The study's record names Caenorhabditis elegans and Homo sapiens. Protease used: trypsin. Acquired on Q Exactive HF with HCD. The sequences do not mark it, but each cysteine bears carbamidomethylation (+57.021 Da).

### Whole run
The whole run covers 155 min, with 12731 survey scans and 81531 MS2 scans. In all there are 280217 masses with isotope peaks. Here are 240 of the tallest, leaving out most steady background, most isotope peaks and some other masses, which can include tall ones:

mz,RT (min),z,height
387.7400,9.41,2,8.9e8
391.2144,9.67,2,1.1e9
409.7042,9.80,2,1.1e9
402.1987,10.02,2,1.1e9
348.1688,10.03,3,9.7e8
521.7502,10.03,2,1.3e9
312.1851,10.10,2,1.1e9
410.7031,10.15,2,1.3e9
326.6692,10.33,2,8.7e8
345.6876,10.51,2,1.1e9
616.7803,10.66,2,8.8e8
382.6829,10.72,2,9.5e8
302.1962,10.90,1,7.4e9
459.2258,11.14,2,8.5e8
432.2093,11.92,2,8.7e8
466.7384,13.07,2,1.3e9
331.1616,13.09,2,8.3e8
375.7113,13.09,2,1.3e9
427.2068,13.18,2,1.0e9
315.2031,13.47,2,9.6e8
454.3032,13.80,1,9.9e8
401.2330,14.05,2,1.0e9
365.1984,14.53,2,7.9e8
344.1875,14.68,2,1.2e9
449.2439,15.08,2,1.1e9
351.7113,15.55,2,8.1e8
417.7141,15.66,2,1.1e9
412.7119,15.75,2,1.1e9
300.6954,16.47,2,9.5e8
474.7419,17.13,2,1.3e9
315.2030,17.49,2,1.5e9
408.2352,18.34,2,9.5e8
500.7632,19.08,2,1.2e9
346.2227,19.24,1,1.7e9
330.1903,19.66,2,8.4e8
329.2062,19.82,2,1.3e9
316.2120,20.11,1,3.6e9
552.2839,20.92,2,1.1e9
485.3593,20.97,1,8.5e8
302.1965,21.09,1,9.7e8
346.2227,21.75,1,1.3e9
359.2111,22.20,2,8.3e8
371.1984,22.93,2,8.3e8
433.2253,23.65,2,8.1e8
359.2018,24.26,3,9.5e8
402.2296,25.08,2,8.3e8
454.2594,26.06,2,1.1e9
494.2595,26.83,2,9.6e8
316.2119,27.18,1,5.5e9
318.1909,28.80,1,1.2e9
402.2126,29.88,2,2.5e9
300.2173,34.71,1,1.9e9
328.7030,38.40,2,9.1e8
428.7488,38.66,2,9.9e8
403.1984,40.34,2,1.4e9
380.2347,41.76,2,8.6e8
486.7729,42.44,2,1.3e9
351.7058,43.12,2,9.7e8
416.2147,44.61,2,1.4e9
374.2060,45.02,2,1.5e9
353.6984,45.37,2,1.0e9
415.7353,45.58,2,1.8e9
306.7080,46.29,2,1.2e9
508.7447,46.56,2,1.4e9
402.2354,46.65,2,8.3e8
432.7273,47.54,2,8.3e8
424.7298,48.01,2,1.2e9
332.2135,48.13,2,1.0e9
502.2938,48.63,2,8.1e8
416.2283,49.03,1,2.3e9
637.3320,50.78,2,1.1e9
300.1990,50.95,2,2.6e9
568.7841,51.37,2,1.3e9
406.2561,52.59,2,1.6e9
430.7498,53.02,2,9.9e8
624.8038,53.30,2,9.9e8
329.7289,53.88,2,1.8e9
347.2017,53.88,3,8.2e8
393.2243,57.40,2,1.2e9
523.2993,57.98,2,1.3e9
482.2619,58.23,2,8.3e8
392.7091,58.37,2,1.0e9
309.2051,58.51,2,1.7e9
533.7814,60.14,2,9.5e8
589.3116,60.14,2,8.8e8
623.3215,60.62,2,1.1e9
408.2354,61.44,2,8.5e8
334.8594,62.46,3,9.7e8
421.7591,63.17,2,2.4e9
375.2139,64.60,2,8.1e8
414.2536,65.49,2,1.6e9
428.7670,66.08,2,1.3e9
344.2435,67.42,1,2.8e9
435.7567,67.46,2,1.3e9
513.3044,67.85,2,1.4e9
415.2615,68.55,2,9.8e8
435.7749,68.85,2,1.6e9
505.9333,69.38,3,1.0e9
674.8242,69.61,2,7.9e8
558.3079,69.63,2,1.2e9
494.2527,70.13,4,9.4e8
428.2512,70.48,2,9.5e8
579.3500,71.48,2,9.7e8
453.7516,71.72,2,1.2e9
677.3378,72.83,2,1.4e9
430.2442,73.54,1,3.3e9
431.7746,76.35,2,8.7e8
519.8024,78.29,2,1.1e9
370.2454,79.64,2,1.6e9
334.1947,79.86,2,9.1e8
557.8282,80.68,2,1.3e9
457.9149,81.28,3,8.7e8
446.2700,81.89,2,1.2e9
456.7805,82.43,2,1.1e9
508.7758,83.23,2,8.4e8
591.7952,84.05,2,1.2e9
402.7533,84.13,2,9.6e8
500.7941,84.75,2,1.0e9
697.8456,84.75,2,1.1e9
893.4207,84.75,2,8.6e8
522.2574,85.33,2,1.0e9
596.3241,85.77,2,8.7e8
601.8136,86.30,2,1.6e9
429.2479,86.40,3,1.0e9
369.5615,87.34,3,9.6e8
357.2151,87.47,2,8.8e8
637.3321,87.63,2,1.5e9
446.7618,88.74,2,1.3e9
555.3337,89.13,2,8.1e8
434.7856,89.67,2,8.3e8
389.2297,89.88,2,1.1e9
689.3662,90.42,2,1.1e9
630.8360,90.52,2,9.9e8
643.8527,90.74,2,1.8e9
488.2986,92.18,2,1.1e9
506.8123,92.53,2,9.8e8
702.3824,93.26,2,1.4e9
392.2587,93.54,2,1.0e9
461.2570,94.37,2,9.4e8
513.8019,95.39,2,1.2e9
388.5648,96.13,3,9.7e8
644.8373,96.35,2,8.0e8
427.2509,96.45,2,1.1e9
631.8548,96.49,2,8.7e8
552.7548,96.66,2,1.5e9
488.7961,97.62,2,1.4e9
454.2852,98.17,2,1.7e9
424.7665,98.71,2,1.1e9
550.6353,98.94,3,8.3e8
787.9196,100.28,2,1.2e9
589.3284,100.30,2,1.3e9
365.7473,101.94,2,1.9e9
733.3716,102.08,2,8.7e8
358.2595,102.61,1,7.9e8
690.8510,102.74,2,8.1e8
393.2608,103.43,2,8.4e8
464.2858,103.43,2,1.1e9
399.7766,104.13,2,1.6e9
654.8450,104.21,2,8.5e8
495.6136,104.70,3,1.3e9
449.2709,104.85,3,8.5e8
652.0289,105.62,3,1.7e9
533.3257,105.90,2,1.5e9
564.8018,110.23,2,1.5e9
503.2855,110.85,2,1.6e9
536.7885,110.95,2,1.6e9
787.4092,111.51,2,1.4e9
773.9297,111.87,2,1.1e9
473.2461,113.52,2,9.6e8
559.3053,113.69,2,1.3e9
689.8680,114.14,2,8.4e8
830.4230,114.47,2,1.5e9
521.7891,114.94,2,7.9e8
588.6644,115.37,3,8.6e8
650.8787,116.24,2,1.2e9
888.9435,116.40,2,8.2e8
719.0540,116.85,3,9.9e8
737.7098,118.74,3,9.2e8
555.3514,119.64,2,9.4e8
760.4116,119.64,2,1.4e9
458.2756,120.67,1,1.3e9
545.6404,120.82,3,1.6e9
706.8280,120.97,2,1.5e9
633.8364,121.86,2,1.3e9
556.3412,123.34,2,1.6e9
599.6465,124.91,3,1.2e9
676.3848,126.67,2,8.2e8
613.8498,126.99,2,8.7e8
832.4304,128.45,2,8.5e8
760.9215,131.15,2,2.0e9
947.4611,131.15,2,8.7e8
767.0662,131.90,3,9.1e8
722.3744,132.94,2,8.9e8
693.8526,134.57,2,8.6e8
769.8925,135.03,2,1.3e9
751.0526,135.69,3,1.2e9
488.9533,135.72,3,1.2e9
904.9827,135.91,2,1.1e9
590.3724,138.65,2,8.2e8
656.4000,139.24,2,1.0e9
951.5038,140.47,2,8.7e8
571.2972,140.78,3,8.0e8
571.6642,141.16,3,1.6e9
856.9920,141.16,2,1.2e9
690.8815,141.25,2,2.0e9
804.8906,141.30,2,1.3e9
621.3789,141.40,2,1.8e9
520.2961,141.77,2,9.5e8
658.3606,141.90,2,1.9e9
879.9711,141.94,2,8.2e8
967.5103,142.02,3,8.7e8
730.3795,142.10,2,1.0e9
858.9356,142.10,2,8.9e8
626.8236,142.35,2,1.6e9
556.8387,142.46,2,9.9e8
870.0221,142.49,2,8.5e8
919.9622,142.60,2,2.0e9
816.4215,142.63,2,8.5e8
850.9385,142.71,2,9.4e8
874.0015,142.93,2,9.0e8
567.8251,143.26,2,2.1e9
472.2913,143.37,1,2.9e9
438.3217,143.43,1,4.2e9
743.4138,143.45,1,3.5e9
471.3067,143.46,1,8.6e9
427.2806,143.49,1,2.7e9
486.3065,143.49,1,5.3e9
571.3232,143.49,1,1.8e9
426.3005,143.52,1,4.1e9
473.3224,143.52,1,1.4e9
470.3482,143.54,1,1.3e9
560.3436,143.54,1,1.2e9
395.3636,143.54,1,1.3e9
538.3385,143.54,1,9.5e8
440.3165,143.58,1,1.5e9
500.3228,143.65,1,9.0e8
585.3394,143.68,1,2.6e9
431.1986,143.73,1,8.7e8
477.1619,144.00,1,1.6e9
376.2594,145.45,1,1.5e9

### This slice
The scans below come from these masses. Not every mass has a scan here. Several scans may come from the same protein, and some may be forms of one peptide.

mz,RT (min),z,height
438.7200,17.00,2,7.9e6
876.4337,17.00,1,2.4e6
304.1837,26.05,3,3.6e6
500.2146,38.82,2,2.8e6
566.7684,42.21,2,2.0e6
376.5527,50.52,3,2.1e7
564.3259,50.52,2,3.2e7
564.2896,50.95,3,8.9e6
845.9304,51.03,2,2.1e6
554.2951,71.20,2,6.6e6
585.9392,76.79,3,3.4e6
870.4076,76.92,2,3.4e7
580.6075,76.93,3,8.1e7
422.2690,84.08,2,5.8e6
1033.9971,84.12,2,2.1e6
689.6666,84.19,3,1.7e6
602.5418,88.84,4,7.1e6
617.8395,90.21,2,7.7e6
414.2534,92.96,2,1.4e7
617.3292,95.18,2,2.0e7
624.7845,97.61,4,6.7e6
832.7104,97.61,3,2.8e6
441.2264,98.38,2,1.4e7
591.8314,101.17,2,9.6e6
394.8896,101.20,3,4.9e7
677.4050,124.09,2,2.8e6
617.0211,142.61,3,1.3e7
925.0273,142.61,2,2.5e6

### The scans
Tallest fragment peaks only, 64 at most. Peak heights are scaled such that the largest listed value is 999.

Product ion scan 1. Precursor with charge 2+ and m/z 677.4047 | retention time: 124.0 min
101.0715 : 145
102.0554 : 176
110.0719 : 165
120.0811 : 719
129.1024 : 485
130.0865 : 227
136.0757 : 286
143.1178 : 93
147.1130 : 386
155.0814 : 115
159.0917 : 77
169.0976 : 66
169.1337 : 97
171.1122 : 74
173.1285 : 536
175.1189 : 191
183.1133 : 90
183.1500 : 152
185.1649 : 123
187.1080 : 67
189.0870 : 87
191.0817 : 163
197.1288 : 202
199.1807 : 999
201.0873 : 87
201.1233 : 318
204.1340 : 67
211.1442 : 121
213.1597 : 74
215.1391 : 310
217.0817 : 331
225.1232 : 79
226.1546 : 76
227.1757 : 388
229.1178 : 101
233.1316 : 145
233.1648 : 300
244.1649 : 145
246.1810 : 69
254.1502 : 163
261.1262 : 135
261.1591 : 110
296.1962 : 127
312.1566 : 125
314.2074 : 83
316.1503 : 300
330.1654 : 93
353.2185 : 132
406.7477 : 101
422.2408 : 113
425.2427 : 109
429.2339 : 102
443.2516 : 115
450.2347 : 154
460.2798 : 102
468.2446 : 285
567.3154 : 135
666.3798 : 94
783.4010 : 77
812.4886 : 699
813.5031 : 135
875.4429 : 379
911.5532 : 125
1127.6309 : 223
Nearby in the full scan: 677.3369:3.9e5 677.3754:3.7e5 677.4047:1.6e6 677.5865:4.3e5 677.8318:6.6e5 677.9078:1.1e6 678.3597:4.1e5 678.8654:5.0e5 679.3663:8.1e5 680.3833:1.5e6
Candidate peptides:
* IISEVPGVVDVVK - confident, 99%
Source protein: Hemicentin (him-4, G5EG33)
What each peak is:
- 147.1130: y1
- 246.1810: y2
- 460.2798: y4
- 812.4886: y8
- 406.7477: y8(2+)
- 911.5532: y9
- 1127.6309: y11
- 227.1757: b2
- 314.2074: b3
- 443.2516: b4
- 129.1024: y1-H2O
- 130.0865: y1-NH3
- 296.1962: b3-H2O
- 425.2427: b4-H2O
- 199.1807: a2
- 254.1502: VPG internal
- 312.1566: ISE-H2O internal
- 316.1503: SEV internal
- 330.1654: ISE internal
- 353.2185: VPGV internal
- 429.2339: ISEV internal
- 468.2446: PGVVD internal
- 567.3154: PGVVDV internal
- 102.0554: immonium E

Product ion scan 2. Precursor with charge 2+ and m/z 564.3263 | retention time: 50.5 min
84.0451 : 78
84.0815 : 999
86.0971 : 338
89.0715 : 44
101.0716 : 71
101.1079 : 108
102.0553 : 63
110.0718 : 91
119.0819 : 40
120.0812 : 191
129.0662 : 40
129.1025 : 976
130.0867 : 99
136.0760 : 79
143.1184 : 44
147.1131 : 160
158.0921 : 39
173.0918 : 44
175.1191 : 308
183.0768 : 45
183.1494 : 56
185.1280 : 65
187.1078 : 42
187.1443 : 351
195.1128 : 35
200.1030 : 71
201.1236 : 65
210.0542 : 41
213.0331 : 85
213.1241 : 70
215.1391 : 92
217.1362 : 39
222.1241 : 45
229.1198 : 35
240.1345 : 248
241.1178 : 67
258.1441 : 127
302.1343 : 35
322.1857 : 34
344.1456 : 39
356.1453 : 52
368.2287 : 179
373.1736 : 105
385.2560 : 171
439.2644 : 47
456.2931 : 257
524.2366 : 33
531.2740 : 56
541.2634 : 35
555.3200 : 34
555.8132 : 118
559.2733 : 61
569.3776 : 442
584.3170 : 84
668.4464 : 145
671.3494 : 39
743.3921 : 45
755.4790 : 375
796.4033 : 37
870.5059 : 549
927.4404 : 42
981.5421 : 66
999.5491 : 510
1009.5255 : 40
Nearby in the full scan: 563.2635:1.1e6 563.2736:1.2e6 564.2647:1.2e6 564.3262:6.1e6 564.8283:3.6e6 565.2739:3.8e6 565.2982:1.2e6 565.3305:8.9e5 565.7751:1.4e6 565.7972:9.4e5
Candidate peptides:
* KEDSVIAPIR - confident, 99%
Source protein: Cytochrome c oxidase subunit 4 (cox-4, Q9U329)
What each peak is:
- 175.1191: y1
- 385.2560: y3
- 456.2931: y4
- 569.3776: y5
- 668.4464: y6
- 755.4790: y7
- 870.5059: y8
- 999.5491: y9
- 258.1441: b2
- 373.1736: b3
- 559.2733: b5
- 743.3921: b7
- 158.0921: y1-NH3
- 368.2287: y3-NH3
- 439.2644: y4-NH3
- 981.5421: y9-H2O
- 240.1345: b2-H2O
- 241.1178: b2-NH3
- 356.1453: b3-NH3
- 541.2634: b5-H2O
- 101.1079: a1
- 531.2740: a5
- 555.3200: precursor-H2O(2+)
- 555.8132: precursor-NH3(2+)
- 185.1280: IA internal
- 187.1078: SV internal
- 302.1343: DSV internal
- 84.0451: immonium E-H2O
- 84.0815: immonium K-NH3
- 86.0971: immonium L/I
- 102.0553: immonium E

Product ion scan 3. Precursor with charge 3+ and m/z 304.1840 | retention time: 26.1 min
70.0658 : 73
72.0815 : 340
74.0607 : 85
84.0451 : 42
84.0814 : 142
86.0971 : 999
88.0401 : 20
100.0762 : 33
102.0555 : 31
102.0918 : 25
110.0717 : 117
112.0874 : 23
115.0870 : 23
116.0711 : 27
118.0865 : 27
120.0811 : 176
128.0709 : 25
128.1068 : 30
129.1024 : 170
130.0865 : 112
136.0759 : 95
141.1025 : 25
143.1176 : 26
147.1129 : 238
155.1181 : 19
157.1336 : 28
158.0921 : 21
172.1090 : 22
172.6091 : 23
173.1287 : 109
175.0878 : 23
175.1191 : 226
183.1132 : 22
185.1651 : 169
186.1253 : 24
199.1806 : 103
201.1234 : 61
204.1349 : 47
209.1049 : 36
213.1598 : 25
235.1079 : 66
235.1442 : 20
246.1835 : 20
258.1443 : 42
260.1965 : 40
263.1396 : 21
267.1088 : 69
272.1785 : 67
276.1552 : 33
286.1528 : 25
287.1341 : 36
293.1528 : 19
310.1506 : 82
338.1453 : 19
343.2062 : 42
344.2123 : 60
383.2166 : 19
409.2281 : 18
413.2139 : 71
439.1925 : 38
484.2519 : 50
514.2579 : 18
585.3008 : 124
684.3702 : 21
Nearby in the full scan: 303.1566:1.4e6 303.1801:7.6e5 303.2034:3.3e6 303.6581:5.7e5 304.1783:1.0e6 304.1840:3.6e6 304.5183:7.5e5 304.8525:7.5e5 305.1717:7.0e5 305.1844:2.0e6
Candidate peptides:
* LLVTAHEK - fairly confident, 95%
Source protein: PDZ and LIM domain protein Zasp (alp-1, G5EFL5)
What each peak is:
- 147.1129: y1
- 74.0607: y1(2+)
- 276.1552: y2
- 413.2139: y3
- 484.2519: y4
- 585.3008: y5
- 293.1528: y5(2+)
- 684.3702: y6
- 129.1024: y1-H2O
- 130.0865: y1-NH3
- 258.1443: y2-H2O
- 199.1806: a2
- 173.1287: VT-CO internal
- 183.1132: VT-H2O internal
- 185.1651: LV-CO internal
- 201.1234: VT internal
- 209.1049: AH internal
- 213.1598: LV internal
- 267.1088: HE internal
- 310.1506: TAH internal
- 338.1453: AHE internal
- 439.1925: TAHE internal
- 72.0815: immonium V
- 84.0451: immonium E-H2O
- 84.0814: immonium K-NH3
- 86.0971: immonium L/I
- 102.0555: immonium E
- 110.0717: immonium H

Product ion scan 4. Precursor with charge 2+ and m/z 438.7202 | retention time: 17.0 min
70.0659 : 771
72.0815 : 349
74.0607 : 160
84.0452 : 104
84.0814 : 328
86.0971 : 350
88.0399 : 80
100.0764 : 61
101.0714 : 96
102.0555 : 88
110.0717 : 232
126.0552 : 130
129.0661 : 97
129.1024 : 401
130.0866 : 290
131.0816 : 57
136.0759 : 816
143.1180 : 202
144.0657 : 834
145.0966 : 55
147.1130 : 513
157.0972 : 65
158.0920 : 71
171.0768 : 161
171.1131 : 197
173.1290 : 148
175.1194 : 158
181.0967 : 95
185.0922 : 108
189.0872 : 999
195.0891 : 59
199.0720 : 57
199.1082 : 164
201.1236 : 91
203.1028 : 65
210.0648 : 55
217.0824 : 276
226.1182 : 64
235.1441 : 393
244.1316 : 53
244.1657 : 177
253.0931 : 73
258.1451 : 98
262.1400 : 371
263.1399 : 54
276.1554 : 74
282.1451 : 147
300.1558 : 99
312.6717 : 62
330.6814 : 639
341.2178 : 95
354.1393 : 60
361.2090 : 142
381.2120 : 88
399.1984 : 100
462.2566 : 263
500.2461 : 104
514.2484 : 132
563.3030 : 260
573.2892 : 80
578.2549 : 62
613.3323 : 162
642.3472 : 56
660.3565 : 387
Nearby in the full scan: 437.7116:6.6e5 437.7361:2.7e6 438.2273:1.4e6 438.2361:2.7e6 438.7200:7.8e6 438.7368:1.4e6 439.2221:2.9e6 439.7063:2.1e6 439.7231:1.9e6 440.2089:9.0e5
Candidate peptides:
* DTPTTVDK - confident, 99%
Source protein: ABC transporter domain-containing protein (abcf-3, Q20306)
What each peak is:
- 147.1130: y1
- 262.1400: y2
- 361.2090: y3
- 462.2566: y4
- 563.3030: y5
- 660.3565: y6
- 330.6814: y6(2+)
- 217.0824: b2
- 129.1024: y1-H2O
- 130.0866: y1-NH3
- 244.1316: y2-H2O
- 642.3472: y6-H2O
- 199.0720: b2-H2O
- 88.0399: a1
- 189.0872: a2
- 171.1131: TP-CO internal
- 173.1290: TV-CO internal
- 181.0967: TP-H2O internal
- 185.0922: TT-H2O internal
- 199.1082: TP internal
- 201.1236: TV internal
- 203.1028: TT internal
- 282.1451: TPT-H2O internal
- 300.1558: TPT internal
- 514.2484: PTTVD internal
- 70.0659: immonium P
- 72.0815: immonium V
- 74.0607: immonium T
- 84.0814: immonium K-NH3

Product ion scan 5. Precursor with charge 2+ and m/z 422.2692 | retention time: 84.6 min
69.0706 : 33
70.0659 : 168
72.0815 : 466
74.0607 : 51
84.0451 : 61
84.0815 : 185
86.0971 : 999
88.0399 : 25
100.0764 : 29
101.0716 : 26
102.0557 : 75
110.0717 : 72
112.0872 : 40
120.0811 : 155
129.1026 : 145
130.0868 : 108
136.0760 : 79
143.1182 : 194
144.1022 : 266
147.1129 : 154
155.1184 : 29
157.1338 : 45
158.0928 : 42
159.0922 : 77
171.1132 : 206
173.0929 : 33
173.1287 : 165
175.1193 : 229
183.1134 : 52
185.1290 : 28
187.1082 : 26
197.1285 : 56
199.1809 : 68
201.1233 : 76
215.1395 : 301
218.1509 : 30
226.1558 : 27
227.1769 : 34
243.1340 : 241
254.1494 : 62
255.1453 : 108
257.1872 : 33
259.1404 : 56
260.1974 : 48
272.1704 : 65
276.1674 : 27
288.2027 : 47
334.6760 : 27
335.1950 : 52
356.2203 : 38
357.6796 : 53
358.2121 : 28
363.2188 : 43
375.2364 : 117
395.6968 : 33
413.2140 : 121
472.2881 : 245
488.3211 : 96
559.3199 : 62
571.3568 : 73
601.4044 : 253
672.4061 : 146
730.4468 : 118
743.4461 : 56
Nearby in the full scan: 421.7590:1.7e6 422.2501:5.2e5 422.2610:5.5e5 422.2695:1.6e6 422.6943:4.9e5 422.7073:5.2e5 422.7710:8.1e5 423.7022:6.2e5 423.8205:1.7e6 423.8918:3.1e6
Candidate peptides:
* IELIVTR - fairly confident, 95%
Source protein: PDZ and LIM domain protein Zasp (alp-1, G5EFL5)
What each peak is:
- 175.1193: y1
- 276.1674: y2
- 375.2364: y3
- 488.3211: y4
- 601.4044: y5
- 730.4468: y6
- 243.1340: b2
- 356.2203: b3
- 158.0928: y1-NH3
- 259.1404: y2-NH3
- 358.2121: y3-NH3
- 215.1395: a2
- 173.1287: VT-CO internal
- 183.1134: VT-H2O internal
- 199.1809: LI-CO internal
- 201.1233: VT internal
- 227.1769: LI internal
- 72.0815: immonium V
- 74.0607: immonium T
- 84.0451: immonium E-H2O
- 86.0971: immonium L/I
- 102.0557: immonium E
- 112.0872: immonium R-NH3
Probably mixed in: VATVSLPR [z=2] - b2 171.1132, y2 272.1704, y4 472.2881, y5 571.3568, y6 672.4061, y7 743.4461

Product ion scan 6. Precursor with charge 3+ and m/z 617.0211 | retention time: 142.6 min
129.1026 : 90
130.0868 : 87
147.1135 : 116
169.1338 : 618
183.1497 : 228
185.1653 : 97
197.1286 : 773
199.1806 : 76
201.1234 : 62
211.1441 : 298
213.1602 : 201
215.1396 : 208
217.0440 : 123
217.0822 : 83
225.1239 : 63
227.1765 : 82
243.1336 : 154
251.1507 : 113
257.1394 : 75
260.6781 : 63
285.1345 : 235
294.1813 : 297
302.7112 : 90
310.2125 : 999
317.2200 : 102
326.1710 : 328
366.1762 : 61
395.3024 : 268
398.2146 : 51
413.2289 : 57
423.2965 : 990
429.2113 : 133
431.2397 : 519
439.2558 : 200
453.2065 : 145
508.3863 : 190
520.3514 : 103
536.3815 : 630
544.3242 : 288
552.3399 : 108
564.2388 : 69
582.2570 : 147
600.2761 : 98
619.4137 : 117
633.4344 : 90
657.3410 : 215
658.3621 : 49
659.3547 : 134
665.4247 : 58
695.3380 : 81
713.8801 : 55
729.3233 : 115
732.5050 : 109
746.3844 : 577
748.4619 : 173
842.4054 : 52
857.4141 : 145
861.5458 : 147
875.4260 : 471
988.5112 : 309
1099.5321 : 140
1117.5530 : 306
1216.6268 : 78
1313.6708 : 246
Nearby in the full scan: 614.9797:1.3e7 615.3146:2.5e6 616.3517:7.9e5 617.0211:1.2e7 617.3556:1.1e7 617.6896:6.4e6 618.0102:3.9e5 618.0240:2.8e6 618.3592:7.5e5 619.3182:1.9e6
Candidate peptides:
* LPVLLPVELESDIHFK - fairly confident, 95%
* PLVLLPVELESDIHFK - doubtful, 5%
Source protein: ABC transporter domain-containing protein (abcf-3, Q20306)
What each peak is (top candidate):
- 147.1135: y1
- 294.1813: y2
- 431.2397: y3
- 544.3242: y4
- 659.3547: y5
- 746.3844: y6
- 875.4260: y7
- 988.5112: y8
- 1117.5530: y9
- 1216.6268: y10
- 1313.6708: y11
- 657.3410: y11(2+)
- 713.8801: y12(2+)
- 211.1441: b2
- 310.2125: b3
- 423.2965: b4
- 536.3815: b5
- 633.4344: b6
- 732.5050: b7
- 861.5458: b8
- 129.1026: y1-H2O
- 130.0868: y1-NH3
- 413.2289: y3-H2O
- 857.4141: y7-H2O
- 429.2113: y7-H2O(2+)
- 183.1497: a2
- 395.3024: a4
- 508.3863: a5
- 169.1338: PV-CO internal
- 185.1653: VL-CO internal
- 197.1286: PV internal
- 199.1806: LL-CO internal
- 213.1602: VL internal
- 215.1396: EL-CO internal
- 217.0822: ES internal
- 225.1239: EL-H2O internal
- 227.1765: LL internal
- 243.1336: EL internal
- 251.1507: IH internal
- 257.1394: HF-CO internal
- 285.1345: HF internal
- 326.1710: PVE internal
- 366.1762: DIH internal
- 439.2558: LPVE internal
- 453.2065: SDIH internal
- 520.3514: PVLLP internal
- 619.4137: PVLLPV internal

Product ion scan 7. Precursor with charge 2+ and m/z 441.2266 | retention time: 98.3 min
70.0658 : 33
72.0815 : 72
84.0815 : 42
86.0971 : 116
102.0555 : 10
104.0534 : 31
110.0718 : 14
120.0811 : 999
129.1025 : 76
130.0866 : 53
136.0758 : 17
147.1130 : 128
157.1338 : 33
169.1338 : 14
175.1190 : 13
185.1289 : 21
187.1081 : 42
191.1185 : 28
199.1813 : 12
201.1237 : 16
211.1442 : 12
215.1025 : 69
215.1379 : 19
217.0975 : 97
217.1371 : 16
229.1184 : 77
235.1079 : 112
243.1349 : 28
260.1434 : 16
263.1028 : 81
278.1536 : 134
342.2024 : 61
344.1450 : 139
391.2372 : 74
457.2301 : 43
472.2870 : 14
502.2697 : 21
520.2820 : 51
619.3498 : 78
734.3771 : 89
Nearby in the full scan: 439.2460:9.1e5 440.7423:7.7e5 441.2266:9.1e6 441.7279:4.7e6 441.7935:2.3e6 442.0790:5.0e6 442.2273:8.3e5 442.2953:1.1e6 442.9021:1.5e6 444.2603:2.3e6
Candidate peptides:
* FDVELMK - confident, 99%
Source protein: peptidylprolyl isomerase (fkb-1, Q20107)
What each peak is:
- 147.1130: y1
- 278.1536: y2
- 391.2372: y3
- 520.2820: y4
- 619.3498: y5
- 734.3771: y6
- 263.1028: b2
- 129.1025: y1-H2O
- 130.0866: y1-NH3
- 260.1434: y2-H2O
- 502.2697: y4-H2O
- 235.1079: a2
- 187.1081: DV-CO internal
- 201.1237: VE-CO internal
- 215.1025: DV internal
- 215.1379: EL-CO internal
- 229.1184: VE internal
- 243.1349: EL internal
- 342.2024: VEL internal
- 344.1450: DVE internal
- 457.2301: DVEL internal
- 72.0815: immonium V
- 84.0815: immonium K-NH3
- 86.0971: immonium L/I
- 102.0555: immonium E
- 104.0534: immonium M
- 120.0811: immonium F

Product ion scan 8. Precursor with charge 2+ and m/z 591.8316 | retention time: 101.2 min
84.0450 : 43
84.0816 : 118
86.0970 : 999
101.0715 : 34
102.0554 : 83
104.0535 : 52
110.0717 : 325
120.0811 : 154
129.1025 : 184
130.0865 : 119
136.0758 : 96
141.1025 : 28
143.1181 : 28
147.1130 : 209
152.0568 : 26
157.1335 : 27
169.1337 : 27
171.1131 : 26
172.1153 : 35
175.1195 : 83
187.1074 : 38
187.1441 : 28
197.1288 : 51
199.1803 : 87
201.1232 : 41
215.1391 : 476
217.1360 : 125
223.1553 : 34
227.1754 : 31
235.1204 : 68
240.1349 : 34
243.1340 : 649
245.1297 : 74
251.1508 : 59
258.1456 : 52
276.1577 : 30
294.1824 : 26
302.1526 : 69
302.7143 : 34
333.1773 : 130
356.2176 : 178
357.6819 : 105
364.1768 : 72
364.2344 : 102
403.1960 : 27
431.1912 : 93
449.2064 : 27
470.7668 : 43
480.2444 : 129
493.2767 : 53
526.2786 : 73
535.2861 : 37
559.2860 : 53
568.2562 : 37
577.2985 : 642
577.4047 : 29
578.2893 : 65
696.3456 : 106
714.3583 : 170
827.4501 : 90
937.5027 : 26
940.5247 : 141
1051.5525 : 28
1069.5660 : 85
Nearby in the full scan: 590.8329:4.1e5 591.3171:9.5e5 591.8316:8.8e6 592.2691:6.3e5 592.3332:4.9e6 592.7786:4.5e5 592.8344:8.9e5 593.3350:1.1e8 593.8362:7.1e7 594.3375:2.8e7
Candidate peptides:
* IELLHPFGEK - confident, 99%
Source protein: Methylmalonyl-CoA epimerase, mitochondrial (mce-1, G5EEG4)
What each peak is:
- 147.1130: y1
- 276.1577: y2
- 333.1773: y3
- 480.2444: y4
- 577.2985: y5
- 714.3583: y6
- 357.6819: y6(2+)
- 940.5247: y8
- 470.7668: y8(2+)
- 1069.5660: y9
- 535.2861: y9(2+)
- 243.1340: b2
- 356.2176: b3
- 129.1025: y1-H2O
- 130.0865: y1-NH3
- 258.1456: y2-H2O
- 559.2860: y5-H2O
- 696.3456: y6-H2O
- 1051.5525: y9-H2O
- 526.2786: y9-H2O(2+)
- 215.1391: a2
- 199.1803: LL-CO internal
- 223.1553: LH-CO internal
- 227.1754: LL internal
- 235.1204: HP internal
- 245.1297: PF internal
- 251.1508: LH internal
- 302.1526: PFG internal
- 364.2344: LLH internal
- 431.1912: PFGE internal
- 493.2767: ELLH internal
- 84.0450: immonium E-H2O
- 84.0816: immonium K-NH3
- 86.0970: immonium L/I
- 102.0554: immonium E
- 110.0717: immonium H
- 120.0811: immonium F

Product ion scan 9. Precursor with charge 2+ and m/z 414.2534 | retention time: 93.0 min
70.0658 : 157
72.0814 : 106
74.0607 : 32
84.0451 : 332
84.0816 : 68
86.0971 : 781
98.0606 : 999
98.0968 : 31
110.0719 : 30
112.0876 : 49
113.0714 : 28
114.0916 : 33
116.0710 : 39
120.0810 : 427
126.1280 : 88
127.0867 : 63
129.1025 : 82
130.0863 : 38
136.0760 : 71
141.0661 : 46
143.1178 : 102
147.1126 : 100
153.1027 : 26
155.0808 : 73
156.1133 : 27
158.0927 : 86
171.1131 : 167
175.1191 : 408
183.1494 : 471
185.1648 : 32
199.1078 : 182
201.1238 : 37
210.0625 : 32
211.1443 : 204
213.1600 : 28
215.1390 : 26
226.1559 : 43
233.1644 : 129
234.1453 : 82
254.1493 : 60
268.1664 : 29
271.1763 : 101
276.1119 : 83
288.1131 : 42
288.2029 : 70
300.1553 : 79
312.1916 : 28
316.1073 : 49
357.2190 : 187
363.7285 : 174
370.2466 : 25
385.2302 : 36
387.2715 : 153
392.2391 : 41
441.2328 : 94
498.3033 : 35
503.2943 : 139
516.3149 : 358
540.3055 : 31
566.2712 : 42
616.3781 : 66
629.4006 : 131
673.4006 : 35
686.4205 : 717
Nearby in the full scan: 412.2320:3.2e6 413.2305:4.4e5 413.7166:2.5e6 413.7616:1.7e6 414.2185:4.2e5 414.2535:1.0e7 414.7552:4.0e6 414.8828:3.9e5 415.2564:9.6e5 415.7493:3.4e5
Candidate peptides:
* TPIEVLR - leaning, 65%
* TPEIVLR - doubtful, 10%
* another sequence or form - doubtful, 25%
What each peak is (top candidate):
- 175.1191: y1
- 288.2029: y2
- 387.2715: y3
- 516.3149: y4
- 629.4006: y5
- 363.7285: y6(2+)
- 199.1078: b2
- 312.1916: b3
- 441.2328: b4
- 540.3055: b5
- 158.0927: y1-NH3
- 271.1763: y2-NH3
- 370.2466: y3-NH3
- 498.3033: y4-H2O
- 74.0607: a1
- 171.1131: a2
- 70.0658: immonium P
- 72.0814: immonium V
- 84.0451: immonium E-H2O
- 86.0971: immonium L/I
- 112.0876: immonium R-NH3

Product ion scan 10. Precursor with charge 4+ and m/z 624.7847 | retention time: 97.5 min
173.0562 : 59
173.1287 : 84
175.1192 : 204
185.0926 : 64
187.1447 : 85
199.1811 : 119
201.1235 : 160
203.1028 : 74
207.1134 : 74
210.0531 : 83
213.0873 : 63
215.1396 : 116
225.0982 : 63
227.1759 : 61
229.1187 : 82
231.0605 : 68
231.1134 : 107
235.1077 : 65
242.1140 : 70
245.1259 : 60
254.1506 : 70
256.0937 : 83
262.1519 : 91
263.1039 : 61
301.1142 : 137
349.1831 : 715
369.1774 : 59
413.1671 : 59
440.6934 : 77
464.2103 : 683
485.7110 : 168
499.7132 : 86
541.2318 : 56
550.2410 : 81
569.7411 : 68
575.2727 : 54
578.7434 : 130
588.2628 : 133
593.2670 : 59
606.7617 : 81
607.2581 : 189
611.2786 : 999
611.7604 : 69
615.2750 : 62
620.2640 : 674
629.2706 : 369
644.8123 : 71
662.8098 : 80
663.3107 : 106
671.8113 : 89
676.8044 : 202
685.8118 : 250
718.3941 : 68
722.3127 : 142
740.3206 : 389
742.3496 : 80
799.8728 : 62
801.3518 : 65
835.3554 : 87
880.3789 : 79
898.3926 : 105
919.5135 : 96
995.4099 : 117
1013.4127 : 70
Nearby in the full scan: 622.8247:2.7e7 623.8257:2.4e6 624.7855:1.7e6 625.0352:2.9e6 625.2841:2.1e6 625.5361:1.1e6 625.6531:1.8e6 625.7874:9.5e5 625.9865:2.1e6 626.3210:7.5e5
Candidate peptides:
* GDQLHM(+15.99)HYTGTLLDGTEFDSSR - confident, 99%
Source protein: peptidylprolyl isomerase (fkb-1, Q20107)
What each peak is:
- 175.1192: y1
- 262.1519: y2
- 349.1831: y3
- 464.2103: y4
- 611.2786: y5
- 740.3206: y6
- 898.3926: y8
- 1013.4127: y9
- 173.0562: b2
- 301.1142: b3
- 835.3554: b7
- 499.7132: b8(2+)
- 550.2410: b9(2+)
- 578.7434: b10(2+)
- 629.2706: b11(2+)
- 685.8118: b12(2+)
- 742.3496: b13(2+)
- 799.8728: b14(2+)
- 245.1259: y2-NH3
- 593.2670: y5-H2O
- 722.3127: y6-H2O
- 880.3789: y8-H2O
- 440.6934: y8-H2O(2+)
- 995.4099: y9-H2O
- 541.2318: b9-H2O(2+)
- 569.7411: b10-H2O(2+)
- 620.2640: b11-H2O(2+)
- 676.8044: b12-H2O(2+)
- 187.1447: TL-CO internal
- 199.1811: LL-CO internal
- 201.1235: LD-CO internal
- 215.1396: TL internal
- 227.1759: LL internal
- 229.1187: LD internal
- 235.1077: FD-CO internal
- 263.1039: FD internal

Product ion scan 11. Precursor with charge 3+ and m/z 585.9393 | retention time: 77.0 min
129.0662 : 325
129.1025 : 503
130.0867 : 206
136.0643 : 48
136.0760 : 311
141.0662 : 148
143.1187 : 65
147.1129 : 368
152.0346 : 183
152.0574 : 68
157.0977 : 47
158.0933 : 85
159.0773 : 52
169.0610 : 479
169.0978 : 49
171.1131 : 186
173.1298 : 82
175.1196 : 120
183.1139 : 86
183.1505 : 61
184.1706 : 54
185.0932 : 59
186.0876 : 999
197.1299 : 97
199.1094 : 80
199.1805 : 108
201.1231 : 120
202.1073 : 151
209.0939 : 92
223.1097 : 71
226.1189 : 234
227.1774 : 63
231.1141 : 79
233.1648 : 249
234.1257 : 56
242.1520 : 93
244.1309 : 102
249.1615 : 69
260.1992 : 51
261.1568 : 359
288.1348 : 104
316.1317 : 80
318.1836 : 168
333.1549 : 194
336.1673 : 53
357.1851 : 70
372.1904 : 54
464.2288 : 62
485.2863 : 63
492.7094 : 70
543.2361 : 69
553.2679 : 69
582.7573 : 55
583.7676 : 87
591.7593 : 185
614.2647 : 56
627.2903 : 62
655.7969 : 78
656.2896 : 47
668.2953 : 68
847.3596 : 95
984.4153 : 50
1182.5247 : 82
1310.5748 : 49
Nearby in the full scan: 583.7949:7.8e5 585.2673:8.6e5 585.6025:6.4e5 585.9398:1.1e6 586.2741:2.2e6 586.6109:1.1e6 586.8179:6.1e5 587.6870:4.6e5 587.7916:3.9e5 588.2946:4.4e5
Candidate peptides:
* GQFLGAPTH(+15.99)YDYENK - tentative, 60%
* another sequence or form - tentative, 40%
Source protein: Cytochrome c oxidase subunit 4 (cox-4, Q9U329), if the peptide is right
What each peak is:
- 147.1129: y1
- 261.1568: y2
- 553.2679: y4
- 668.2953: y5
- 984.4153: y7
- 492.7094: y7(2+)
- 543.2361: y8(2+)
- 1182.5247: y9
- 591.7593: y9(2+)
- 627.2903: y10(2+)
- 1310.5748: y11
- 655.7969: y11(2+)
- 186.0876: b2
- 333.1549: b3
- 129.1025: y1-H2O
- 130.0867: y1-NH3
- 244.1309: y2-NH3
- 372.1904: y3-H2O
- 582.7573: y9-H2O(2+)
- 169.0610: b2-NH3
- 316.1317: b3-NH3
- 158.0933: a2
- 129.0662: GA internal
- 143.1187: LG-CO internal
- 169.0978: AP internal
- 171.1131: LG internal
- 199.1094: PT internal
- 226.1189: GAP internal
- 242.1520: LGA internal
- 318.1836: FLG internal
- 136.0760: immonium Y

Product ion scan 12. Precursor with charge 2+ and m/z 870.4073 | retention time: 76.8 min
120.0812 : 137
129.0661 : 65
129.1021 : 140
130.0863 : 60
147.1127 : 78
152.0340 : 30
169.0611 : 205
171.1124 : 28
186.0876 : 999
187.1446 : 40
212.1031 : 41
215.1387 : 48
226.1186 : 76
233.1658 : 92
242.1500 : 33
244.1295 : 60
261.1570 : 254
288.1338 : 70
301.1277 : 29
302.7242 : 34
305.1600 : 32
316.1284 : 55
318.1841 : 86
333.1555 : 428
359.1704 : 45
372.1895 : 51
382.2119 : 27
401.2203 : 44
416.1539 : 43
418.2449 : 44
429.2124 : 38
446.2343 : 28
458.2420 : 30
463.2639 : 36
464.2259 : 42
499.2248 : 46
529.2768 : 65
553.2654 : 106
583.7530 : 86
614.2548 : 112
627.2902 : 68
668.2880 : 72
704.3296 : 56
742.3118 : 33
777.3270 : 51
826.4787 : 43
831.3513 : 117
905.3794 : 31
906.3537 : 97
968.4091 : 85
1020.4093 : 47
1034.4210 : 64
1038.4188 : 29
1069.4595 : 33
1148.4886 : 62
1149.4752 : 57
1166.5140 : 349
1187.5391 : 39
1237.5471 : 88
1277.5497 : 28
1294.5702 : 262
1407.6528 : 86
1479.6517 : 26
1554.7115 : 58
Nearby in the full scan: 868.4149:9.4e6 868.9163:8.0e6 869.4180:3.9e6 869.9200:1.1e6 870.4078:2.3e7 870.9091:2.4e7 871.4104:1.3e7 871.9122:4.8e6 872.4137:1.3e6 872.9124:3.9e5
Candidate peptides:
* GQFLGAPTHYDYENK - confident, 99%
Source protein: Cytochrome c oxidase subunit 4 (cox-4, Q9U329)
What each peak is:
- 147.1127: y1
- 261.1570: y2
- 553.2654: y4
- 668.2880: y5
- 831.3513: y6
- 968.4091: y7
- 1069.4595: y8
- 1166.5140: y9
- 583.7530: y9(2+)
- 1237.5471: y10
- 1294.5702: y11
- 1407.6528: y12
- 704.3296: y12(2+)
- 1554.7115: y13
- 186.0876: b2
- 333.1555: b3
- 1187.5391: b11
- 1479.6517: b13
- 129.1021: y1-H2O
- 130.0863: y1-NH3
- 244.1295: y2-NH3
- 372.1895: y3-H2O
- 1149.4752: y9-NH3
- 1277.5497: y11-NH3
- 169.0611: b2-NH3
- 316.1284: b3-NH3
- 429.2124: b4-NH3
- 305.1600: a3
- 129.0661: GA internal
- 171.1124: LG internal
- 226.1186: GAP internal
- 242.1500: LGA internal
- 301.1277: HY internal
- 416.1539: HYD internal
- 614.2548: PTHYD internal
- 120.0812: immonium F

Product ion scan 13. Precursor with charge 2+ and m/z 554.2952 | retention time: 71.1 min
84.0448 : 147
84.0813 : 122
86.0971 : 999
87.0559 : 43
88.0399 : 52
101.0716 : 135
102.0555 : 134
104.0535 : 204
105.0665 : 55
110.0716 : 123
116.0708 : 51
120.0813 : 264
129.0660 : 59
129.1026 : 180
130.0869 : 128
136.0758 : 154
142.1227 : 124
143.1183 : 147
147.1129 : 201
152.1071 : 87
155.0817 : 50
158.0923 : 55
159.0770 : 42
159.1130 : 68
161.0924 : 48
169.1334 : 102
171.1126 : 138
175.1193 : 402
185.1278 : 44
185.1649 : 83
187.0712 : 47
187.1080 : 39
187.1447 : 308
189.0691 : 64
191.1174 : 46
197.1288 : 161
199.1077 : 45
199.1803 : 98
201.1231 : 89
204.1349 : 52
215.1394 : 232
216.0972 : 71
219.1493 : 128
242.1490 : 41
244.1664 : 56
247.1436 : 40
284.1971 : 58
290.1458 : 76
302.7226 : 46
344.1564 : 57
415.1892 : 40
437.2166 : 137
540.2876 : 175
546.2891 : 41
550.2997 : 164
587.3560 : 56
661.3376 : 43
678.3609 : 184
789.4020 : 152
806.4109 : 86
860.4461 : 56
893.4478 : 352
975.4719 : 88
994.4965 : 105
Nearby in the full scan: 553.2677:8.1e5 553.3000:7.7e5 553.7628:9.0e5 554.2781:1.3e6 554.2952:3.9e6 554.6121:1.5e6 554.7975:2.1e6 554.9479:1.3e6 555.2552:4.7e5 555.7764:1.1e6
Candidate peptides:
* LTSQQIFDR - confident, 99%
Source protein: Probable ornithine aminotransferase, mitochondrial (oatr-1, Q18040)
What each peak is:
- 175.1193: y1
- 290.1458: y2
- 437.2166: y3
- 550.2997: y4
- 678.3609: y5
- 806.4109: y6
- 893.4478: y7
- 994.4965: y8
- 215.1394: b2
- 158.0923: y1-NH3
- 661.3376: y5-NH3
- 197.1288: b2-H2O
- 187.1447: a2
- 216.0972: SQ internal
- 242.1490: QI internal
- 344.1564: SQQ internal
- 84.0448: immonium Q-NH3
- 86.0971: immonium L/I
- 88.0399: immonium D
- 101.0716: immonium Q
- 120.0813: immonium F

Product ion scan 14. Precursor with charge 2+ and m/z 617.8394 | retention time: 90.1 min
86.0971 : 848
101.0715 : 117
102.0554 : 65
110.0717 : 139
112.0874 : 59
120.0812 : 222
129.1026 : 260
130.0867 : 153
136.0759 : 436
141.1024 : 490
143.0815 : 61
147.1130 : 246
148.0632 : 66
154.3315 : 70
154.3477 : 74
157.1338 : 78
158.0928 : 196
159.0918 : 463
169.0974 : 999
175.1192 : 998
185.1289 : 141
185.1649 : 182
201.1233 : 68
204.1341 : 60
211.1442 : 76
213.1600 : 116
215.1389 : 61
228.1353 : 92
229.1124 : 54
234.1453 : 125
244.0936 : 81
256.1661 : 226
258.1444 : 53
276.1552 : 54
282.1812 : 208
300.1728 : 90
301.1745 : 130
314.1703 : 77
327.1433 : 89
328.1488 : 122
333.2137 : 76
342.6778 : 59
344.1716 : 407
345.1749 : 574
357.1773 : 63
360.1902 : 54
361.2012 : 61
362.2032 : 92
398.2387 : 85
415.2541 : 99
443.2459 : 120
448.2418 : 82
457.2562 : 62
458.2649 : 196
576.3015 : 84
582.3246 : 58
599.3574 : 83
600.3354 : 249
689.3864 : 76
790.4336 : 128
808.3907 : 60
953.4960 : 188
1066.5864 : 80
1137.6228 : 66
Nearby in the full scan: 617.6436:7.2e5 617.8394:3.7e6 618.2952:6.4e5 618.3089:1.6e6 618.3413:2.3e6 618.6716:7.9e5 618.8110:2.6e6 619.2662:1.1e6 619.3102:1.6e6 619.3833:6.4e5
Candidate peptides:
* PAIYTLQDVSK - confident, 99%
Source protein: START domain-containing protein (C29F5.1, Q18310)
What each peak is:
- 147.1130: y1
- 234.1453: y2
- 333.2137: y3
- 448.2418: y4
- 576.3015: y5
- 689.3864: y6
- 790.4336: y7
- 953.4960: y8
- 1066.5864: y9
- 1137.6228: y10
- 169.0974: b2
- 282.1812: b3
- 129.1026: y1-H2O
- 130.0867: y1-NH3
- 141.1024: a2
- 357.1773: LQD internal
- 86.0971: immonium L/I
- 101.0715: immonium Q
- 136.0759: immonium Y

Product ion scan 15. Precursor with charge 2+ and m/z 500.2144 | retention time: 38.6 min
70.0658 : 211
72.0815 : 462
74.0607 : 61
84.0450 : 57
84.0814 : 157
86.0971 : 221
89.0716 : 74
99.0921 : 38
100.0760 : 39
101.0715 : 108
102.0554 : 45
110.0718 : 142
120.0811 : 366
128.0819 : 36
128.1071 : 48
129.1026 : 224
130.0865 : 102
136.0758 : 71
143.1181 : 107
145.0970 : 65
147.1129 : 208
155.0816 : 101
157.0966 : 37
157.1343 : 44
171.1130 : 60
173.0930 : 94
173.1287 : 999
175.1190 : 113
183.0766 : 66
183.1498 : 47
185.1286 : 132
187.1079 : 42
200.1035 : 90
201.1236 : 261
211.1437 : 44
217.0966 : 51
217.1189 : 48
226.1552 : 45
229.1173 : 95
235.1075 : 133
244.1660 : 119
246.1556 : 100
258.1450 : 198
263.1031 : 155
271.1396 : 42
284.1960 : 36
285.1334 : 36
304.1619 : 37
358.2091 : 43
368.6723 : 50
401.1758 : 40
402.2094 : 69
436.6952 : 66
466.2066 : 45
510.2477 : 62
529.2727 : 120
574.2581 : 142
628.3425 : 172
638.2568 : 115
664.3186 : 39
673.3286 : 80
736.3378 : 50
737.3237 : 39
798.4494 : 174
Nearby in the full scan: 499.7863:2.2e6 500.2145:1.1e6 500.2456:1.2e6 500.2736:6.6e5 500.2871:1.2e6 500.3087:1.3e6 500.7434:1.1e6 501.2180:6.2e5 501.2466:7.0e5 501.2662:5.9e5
Candidate peptides:
* FDVGDGM(+15.99)SR - fairly confident, 95%
Source protein: Probable nuclear transport factor 2 (ran-4, Q21735)
What each peak is:
- 175.1190: y1
- 466.2066: y4
- 638.2568: y6
- 737.3237: y7
- 263.1031: b2
- 402.2094: y4-CH4SO
- 574.2581: y6-CH4SO
- 673.3286: y7-CH4SO
- 235.1075: a2
- 72.0815: immonium V
- 120.0811: immonium F
Probably mixed in: TVGIVGNNPK [z=2] - y1 147.1129, b2 201.1236, y2 244.1660, b3 258.1450, y3 358.2091, y5 529.2727, y6 628.3425, y8 798.4494

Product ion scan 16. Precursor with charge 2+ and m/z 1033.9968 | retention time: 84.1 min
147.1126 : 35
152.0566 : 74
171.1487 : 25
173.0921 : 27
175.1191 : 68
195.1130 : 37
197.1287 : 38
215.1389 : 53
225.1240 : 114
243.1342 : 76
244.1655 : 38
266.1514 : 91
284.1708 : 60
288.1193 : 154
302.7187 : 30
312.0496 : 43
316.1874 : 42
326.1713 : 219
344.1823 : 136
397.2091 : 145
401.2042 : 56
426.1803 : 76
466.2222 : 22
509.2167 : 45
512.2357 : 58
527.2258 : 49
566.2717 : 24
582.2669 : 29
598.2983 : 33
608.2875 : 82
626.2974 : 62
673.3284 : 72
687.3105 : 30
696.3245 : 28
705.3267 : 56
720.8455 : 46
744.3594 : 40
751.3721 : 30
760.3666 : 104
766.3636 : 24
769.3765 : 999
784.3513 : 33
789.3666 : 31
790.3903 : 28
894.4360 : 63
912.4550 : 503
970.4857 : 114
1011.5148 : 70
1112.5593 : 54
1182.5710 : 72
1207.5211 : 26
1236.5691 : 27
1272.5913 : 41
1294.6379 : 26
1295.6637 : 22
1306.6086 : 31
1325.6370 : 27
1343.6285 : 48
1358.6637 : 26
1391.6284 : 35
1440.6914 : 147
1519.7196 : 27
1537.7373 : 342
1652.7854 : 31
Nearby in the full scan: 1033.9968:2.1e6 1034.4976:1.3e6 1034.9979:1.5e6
Candidate peptides:
* (+42.01)-SLTADPPACTVPAAGGSSTHK - confident, 99%
Source protein: Sperm-specific class P protein 10 (ssp-10, Q21289) (or a close relative)
What each peak is:
- 147.1126: y1
- 284.1708: y2
- 673.3284: y7
- 744.3594: y8
- 912.4550: y10
- 1011.5148: y11
- 1112.5593: y12
- 1272.5913: y13
- 1343.6285: y14
- 1440.6914: y15
- 720.8455: y15(2+)
- 1537.7373: y16
- 769.3765: y16(2+)
- 1652.7854: y17
- 243.1342: b2
- 344.1823: b3
- 598.2983: y6-H2O
- 894.4360: y10-H2O
- 1325.6370: y14-H2O
- 1519.7196: y16-H2O
- 760.3666: y16-H2O(2+)
- 225.1240: b2-H2O
- 326.1713: b3-H2O
- 397.2091: b4-H2O
- 512.2357: b5-H2O
- 215.1389: a2
- 316.1874: a3
- 173.0921: TA internal
- 195.1130: PP internal
- 197.1287: VP internal
- 266.1514: PPA internal
- 288.1193: TAD internal
- 401.2042: LTAD internal
- 426.1803: PPAC internal
- 527.2258: PPACT internal
- 626.2974: PPACTV internal

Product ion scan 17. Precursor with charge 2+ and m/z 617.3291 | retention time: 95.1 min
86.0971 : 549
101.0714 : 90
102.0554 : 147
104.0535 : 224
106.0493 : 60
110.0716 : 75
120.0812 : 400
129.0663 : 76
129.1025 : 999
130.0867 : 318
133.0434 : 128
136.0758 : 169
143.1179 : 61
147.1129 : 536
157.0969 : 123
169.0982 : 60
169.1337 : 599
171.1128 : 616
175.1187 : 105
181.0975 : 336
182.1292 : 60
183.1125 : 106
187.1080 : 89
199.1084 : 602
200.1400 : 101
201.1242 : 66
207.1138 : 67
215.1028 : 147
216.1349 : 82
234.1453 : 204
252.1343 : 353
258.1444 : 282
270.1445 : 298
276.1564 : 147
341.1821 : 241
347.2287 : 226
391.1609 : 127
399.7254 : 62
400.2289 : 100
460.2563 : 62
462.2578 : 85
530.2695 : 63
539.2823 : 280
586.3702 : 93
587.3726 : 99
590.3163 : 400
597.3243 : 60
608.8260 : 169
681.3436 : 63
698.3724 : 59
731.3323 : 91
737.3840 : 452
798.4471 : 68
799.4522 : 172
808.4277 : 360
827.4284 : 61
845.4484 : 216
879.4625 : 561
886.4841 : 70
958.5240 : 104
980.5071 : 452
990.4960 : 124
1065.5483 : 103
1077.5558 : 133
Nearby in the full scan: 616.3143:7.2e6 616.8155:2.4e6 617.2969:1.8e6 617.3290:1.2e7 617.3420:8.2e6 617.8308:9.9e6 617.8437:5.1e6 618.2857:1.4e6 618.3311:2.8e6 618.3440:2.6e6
Candidate peptides:
* GVPTAAFGADLSK - confident, 99%
Source protein: PDZ and LIM domain protein Zasp (alp-1, G5EFL5)
What each peak is:
- 147.1129: y1
- 234.1453: y2
- 347.2287: y3
- 462.2578: y4
- 590.3163: y6
- 737.3840: y7
- 808.4277: y8
- 879.4625: y9
- 980.5071: y10
- 1077.5558: y11
- 539.2823: y11(2+)
- 157.0969: b2
- 130.0867: y1-NH3
- 216.1349: y2-H2O
- 129.1025: a2
- 101.0714: GA-CO internal
- 129.0663: GA internal
- 171.1128: PT-CO internal
- 181.0975: PT-H2O internal
- 183.1125: LS-H2O internal
- 199.1084: PT internal
- 201.1242: LS internal
- 252.1343: PTA-H2O internal
- 270.1445: PTA internal
- 341.1821: PTAA internal
- 391.1609: FGAD internal
- 86.0971: immonium L/I
- 120.0812: immonium F

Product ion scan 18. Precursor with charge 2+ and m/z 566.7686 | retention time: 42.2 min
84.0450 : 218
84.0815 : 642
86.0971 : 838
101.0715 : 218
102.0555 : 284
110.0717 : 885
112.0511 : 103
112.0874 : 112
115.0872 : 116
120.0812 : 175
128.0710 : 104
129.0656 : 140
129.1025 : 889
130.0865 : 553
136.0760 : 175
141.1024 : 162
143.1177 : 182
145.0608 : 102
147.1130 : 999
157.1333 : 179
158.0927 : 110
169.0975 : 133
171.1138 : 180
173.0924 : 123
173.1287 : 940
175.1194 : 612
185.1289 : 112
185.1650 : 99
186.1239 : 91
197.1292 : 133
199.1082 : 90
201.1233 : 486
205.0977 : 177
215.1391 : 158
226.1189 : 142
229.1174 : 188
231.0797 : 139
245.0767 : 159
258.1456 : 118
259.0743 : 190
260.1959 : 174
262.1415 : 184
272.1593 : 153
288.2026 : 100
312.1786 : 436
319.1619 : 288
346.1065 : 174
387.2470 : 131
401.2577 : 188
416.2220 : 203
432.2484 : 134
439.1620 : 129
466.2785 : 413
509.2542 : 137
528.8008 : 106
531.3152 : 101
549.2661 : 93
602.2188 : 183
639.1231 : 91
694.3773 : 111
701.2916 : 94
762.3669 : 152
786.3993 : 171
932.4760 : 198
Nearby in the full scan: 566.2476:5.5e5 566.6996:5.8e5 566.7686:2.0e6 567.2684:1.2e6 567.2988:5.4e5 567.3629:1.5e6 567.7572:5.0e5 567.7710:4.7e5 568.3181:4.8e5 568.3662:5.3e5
Candidate peptides:
* N(+0.98)GEHYVIGDK - confident, 99%
Source protein: Glutathione S-transferase P (gst-1, P10299)
What each peak is:
- 147.1130: y1
- 262.1415: y2
- 319.1619: y3
- 432.2484: y4
- 531.3152: y5
- 694.3773: y6
- 416.2220: y7(2+)
- 509.2542: y9(2+)
- 439.1620: b4
- 602.2188: b5
- 701.2916: b6
- 129.1025: y1-H2O
- 130.0865: y1-NH3
- 145.0608: a2
- 84.0450: immonium E-H2O
- 84.0815: immonium K-NH3
- 86.0971: immonium L/I
- 102.0555: immonium E
- 110.0717: immonium H
- 136.0760: immonium Y

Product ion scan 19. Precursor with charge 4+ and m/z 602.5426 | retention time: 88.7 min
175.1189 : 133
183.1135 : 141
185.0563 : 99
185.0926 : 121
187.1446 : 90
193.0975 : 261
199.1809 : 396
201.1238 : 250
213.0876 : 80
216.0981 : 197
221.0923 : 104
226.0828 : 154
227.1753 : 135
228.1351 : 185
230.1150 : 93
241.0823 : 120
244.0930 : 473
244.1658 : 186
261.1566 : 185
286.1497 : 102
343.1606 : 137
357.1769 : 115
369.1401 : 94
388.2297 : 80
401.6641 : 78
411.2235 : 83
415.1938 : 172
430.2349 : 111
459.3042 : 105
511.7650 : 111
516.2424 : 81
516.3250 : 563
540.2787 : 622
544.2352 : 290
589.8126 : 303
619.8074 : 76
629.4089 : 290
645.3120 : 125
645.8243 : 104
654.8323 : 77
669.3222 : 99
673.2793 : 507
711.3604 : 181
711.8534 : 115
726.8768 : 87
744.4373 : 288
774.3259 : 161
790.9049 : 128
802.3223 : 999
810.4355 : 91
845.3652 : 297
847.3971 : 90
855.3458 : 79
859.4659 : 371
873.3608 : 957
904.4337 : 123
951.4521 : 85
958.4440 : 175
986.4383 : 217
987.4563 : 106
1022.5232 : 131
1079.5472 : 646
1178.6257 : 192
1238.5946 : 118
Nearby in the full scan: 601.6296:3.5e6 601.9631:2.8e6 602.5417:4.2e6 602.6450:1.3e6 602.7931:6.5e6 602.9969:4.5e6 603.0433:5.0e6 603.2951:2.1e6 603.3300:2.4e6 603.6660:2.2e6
Candidate peptides:
* REEEEEALNEVGYDDLGGVRK - confident, 99%
Source protein: Transitional endoplasmic reticulum ATPase homolog 2 (cdc-48.2, P54812)
What each peak is:
- 459.3042: y4
- 516.3250: y5
- 629.4089: y6
- 744.4373: y7
- 859.4659: y8
- 430.2349: y8(2+)
- 1022.5232: y9
- 511.7650: y9(2+)
- 1079.5472: y10
- 540.2787: y10(2+)
- 1178.6257: y11
- 589.8126: y11(2+)
- 711.3604: y13(2+)
- 286.1497: b2
- 415.1938: b3
- 544.2352: b4
- 673.2793: b5
- 802.3223: b6
- 401.6641: b6(2+)
- 873.3608: b7
- 986.4383: b8
- 645.8243: y12-NH3(2+)
- 855.3458: b7-H2O
- 516.2424: a4
- 774.3259: a6
- 845.3652: a7
- 958.4440: a8
- 193.0975: GY-CO internal
- 216.0981: NE-CO internal
- 221.0923: GY internal
- 226.0828: NE-H2O internal
- 228.1351: LN internal
- 244.0930: NE internal
- 343.1606: NEV internal
- 357.1769: LNE internal

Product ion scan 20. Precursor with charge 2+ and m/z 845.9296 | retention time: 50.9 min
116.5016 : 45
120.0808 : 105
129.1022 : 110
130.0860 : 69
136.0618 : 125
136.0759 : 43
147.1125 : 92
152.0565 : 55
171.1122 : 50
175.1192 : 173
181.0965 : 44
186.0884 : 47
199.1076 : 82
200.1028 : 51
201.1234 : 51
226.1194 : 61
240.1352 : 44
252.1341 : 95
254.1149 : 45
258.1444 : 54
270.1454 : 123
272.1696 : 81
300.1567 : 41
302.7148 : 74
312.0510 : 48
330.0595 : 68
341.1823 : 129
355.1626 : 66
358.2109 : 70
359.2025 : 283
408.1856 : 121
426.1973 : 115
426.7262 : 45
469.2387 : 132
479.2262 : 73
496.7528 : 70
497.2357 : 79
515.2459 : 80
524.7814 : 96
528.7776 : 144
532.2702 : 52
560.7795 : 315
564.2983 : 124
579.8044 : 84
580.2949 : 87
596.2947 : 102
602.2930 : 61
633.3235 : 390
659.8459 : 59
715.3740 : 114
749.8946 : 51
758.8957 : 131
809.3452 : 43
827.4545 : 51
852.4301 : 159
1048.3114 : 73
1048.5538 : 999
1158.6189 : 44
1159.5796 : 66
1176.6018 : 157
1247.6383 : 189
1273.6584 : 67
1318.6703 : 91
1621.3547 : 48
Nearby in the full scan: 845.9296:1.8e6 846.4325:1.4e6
Candidate peptides:
* SSPTAAQPVHIQDSPR - confident, 99%
Source protein: PDZ and LIM domain protein Zasp (alp-1, G5EFL5)
What each peak is:
- 175.1192: y1
- 272.1696: y2
- 359.2025: y3
- 602.2930: y5
- 715.3740: y6
- 852.4301: y7
- 1048.5538: y9
- 524.7814: y9(2+)
- 1176.6018: y10
- 1247.6383: y11
- 1318.6703: y12
- 659.8459: y12(2+)
- 758.8957: y14(2+)
- 515.2459: b6
- 1159.5796: y10-NH3
- 579.8044: y10-H2O(2+)
- 580.2949: y10-NH3(2+)
- 749.8946: y14-H2O(2+)
- 254.1149: b3-H2O
- 355.1626: b4-H2O
- 426.1973: b5-H2O
- 497.2357: b6-H2O
- 171.1122: PT-CO internal
- 181.0965: PT-H2O internal
- 199.1076: PT internal
- 200.1028: AQ internal
- 226.1194: QP internal
- 252.1341: PTA-H2O internal
- 270.1454: PTA internal
- 341.1823: PTAA internal
- 469.2387: PTAAQ internal

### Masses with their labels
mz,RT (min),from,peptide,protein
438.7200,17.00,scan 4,DTPTTVDK,abcf-3
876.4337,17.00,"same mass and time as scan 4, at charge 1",DTPTTVDK,abcf-3
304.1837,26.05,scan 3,LLVTAHEK,alp-1
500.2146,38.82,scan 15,FDVGDGM(+15.99)SR,ran-4
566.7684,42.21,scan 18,N(+0.98)GEHYVIGDK,gst-1
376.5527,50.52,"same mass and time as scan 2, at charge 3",KEDSVIAPIR,cox-4
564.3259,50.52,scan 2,KEDSVIAPIR,cox-4
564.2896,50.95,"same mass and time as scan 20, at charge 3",SSPTAAQPVHIQDSPR,alp-1
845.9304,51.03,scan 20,SSPTAAQPVHIQDSPR,alp-1
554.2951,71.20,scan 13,LTSQQIFDR,oatr-1
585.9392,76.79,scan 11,GQFLGAPTH(+15.99)YDYENK (uncertain),"cox-4, if the peptide is right"
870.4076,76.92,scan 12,GQFLGAPTHYDYENK,cox-4
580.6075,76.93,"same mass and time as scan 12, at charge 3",GQFLGAPTHYDYENK,cox-4
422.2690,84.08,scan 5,IELIVTR,alp-1
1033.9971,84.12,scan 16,(+42.01)-SLTADPPACTVPAAGGSSTHK,ssp-10 (or a close relative)
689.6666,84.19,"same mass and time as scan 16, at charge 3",(+42.01)-SLTADPPACTVPAAGGSSTHK,ssp-10 (or a close relative)
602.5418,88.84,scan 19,REEEEEALNEVGYDDLGGVRK,cdc-48.2
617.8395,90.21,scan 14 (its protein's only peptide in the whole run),PAIYTLQDVSK,C29F5.1 (rests on one peptide)
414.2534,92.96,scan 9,TPIEVLR (uncertain),-
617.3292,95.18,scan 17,GVPTAAFGADLSK,alp-1
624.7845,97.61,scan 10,GDQLHM(+15.99)HYTGTLLDGTEFDSSR,fkb-1
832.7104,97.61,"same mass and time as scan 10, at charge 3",GDQLHM(+15.99)HYTGTLLDGTEFDSSR,fkb-1
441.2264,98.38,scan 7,FDVELMK,fkb-1
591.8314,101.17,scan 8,IELLHPFGEK,mce-1
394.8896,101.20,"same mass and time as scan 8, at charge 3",IELLHPFGEK,mce-1
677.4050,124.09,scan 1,IISEVPGVVDVVK,him-4
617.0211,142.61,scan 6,LPVLLPVELESDIHFK,abcf-3
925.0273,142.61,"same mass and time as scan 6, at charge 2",LPVLLPVELESDIHFK,abcf-3

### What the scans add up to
- Scans 2 and 12: 2 peptides of Cytochrome c oxidase subunit 4 (cox-4, Q9U329). These scans cover residues 61-70 and 158-172 of its 175 residues. Scan 11 may belong here too.
- Scans 3, 5, 17 and 20: 4 peptides of PDZ and LIM domain protein Zasp (alp-1, G5EFL5). These scans cover residues 68-82, 290-305 and 350-362 of its 1424 residues.
- Scans 4 and 6: 2 peptides of ABC transporter domain-containing protein (abcf-3, Q20306). These scans cover residues 119-126 and 469-484 of its 712 residues.
- Scans 7 and 10: 2 peptides of peptidylprolyl isomerase (fkb-1, Q20107). These scans cover residues 45-66 and 125-131 of its 139 residues.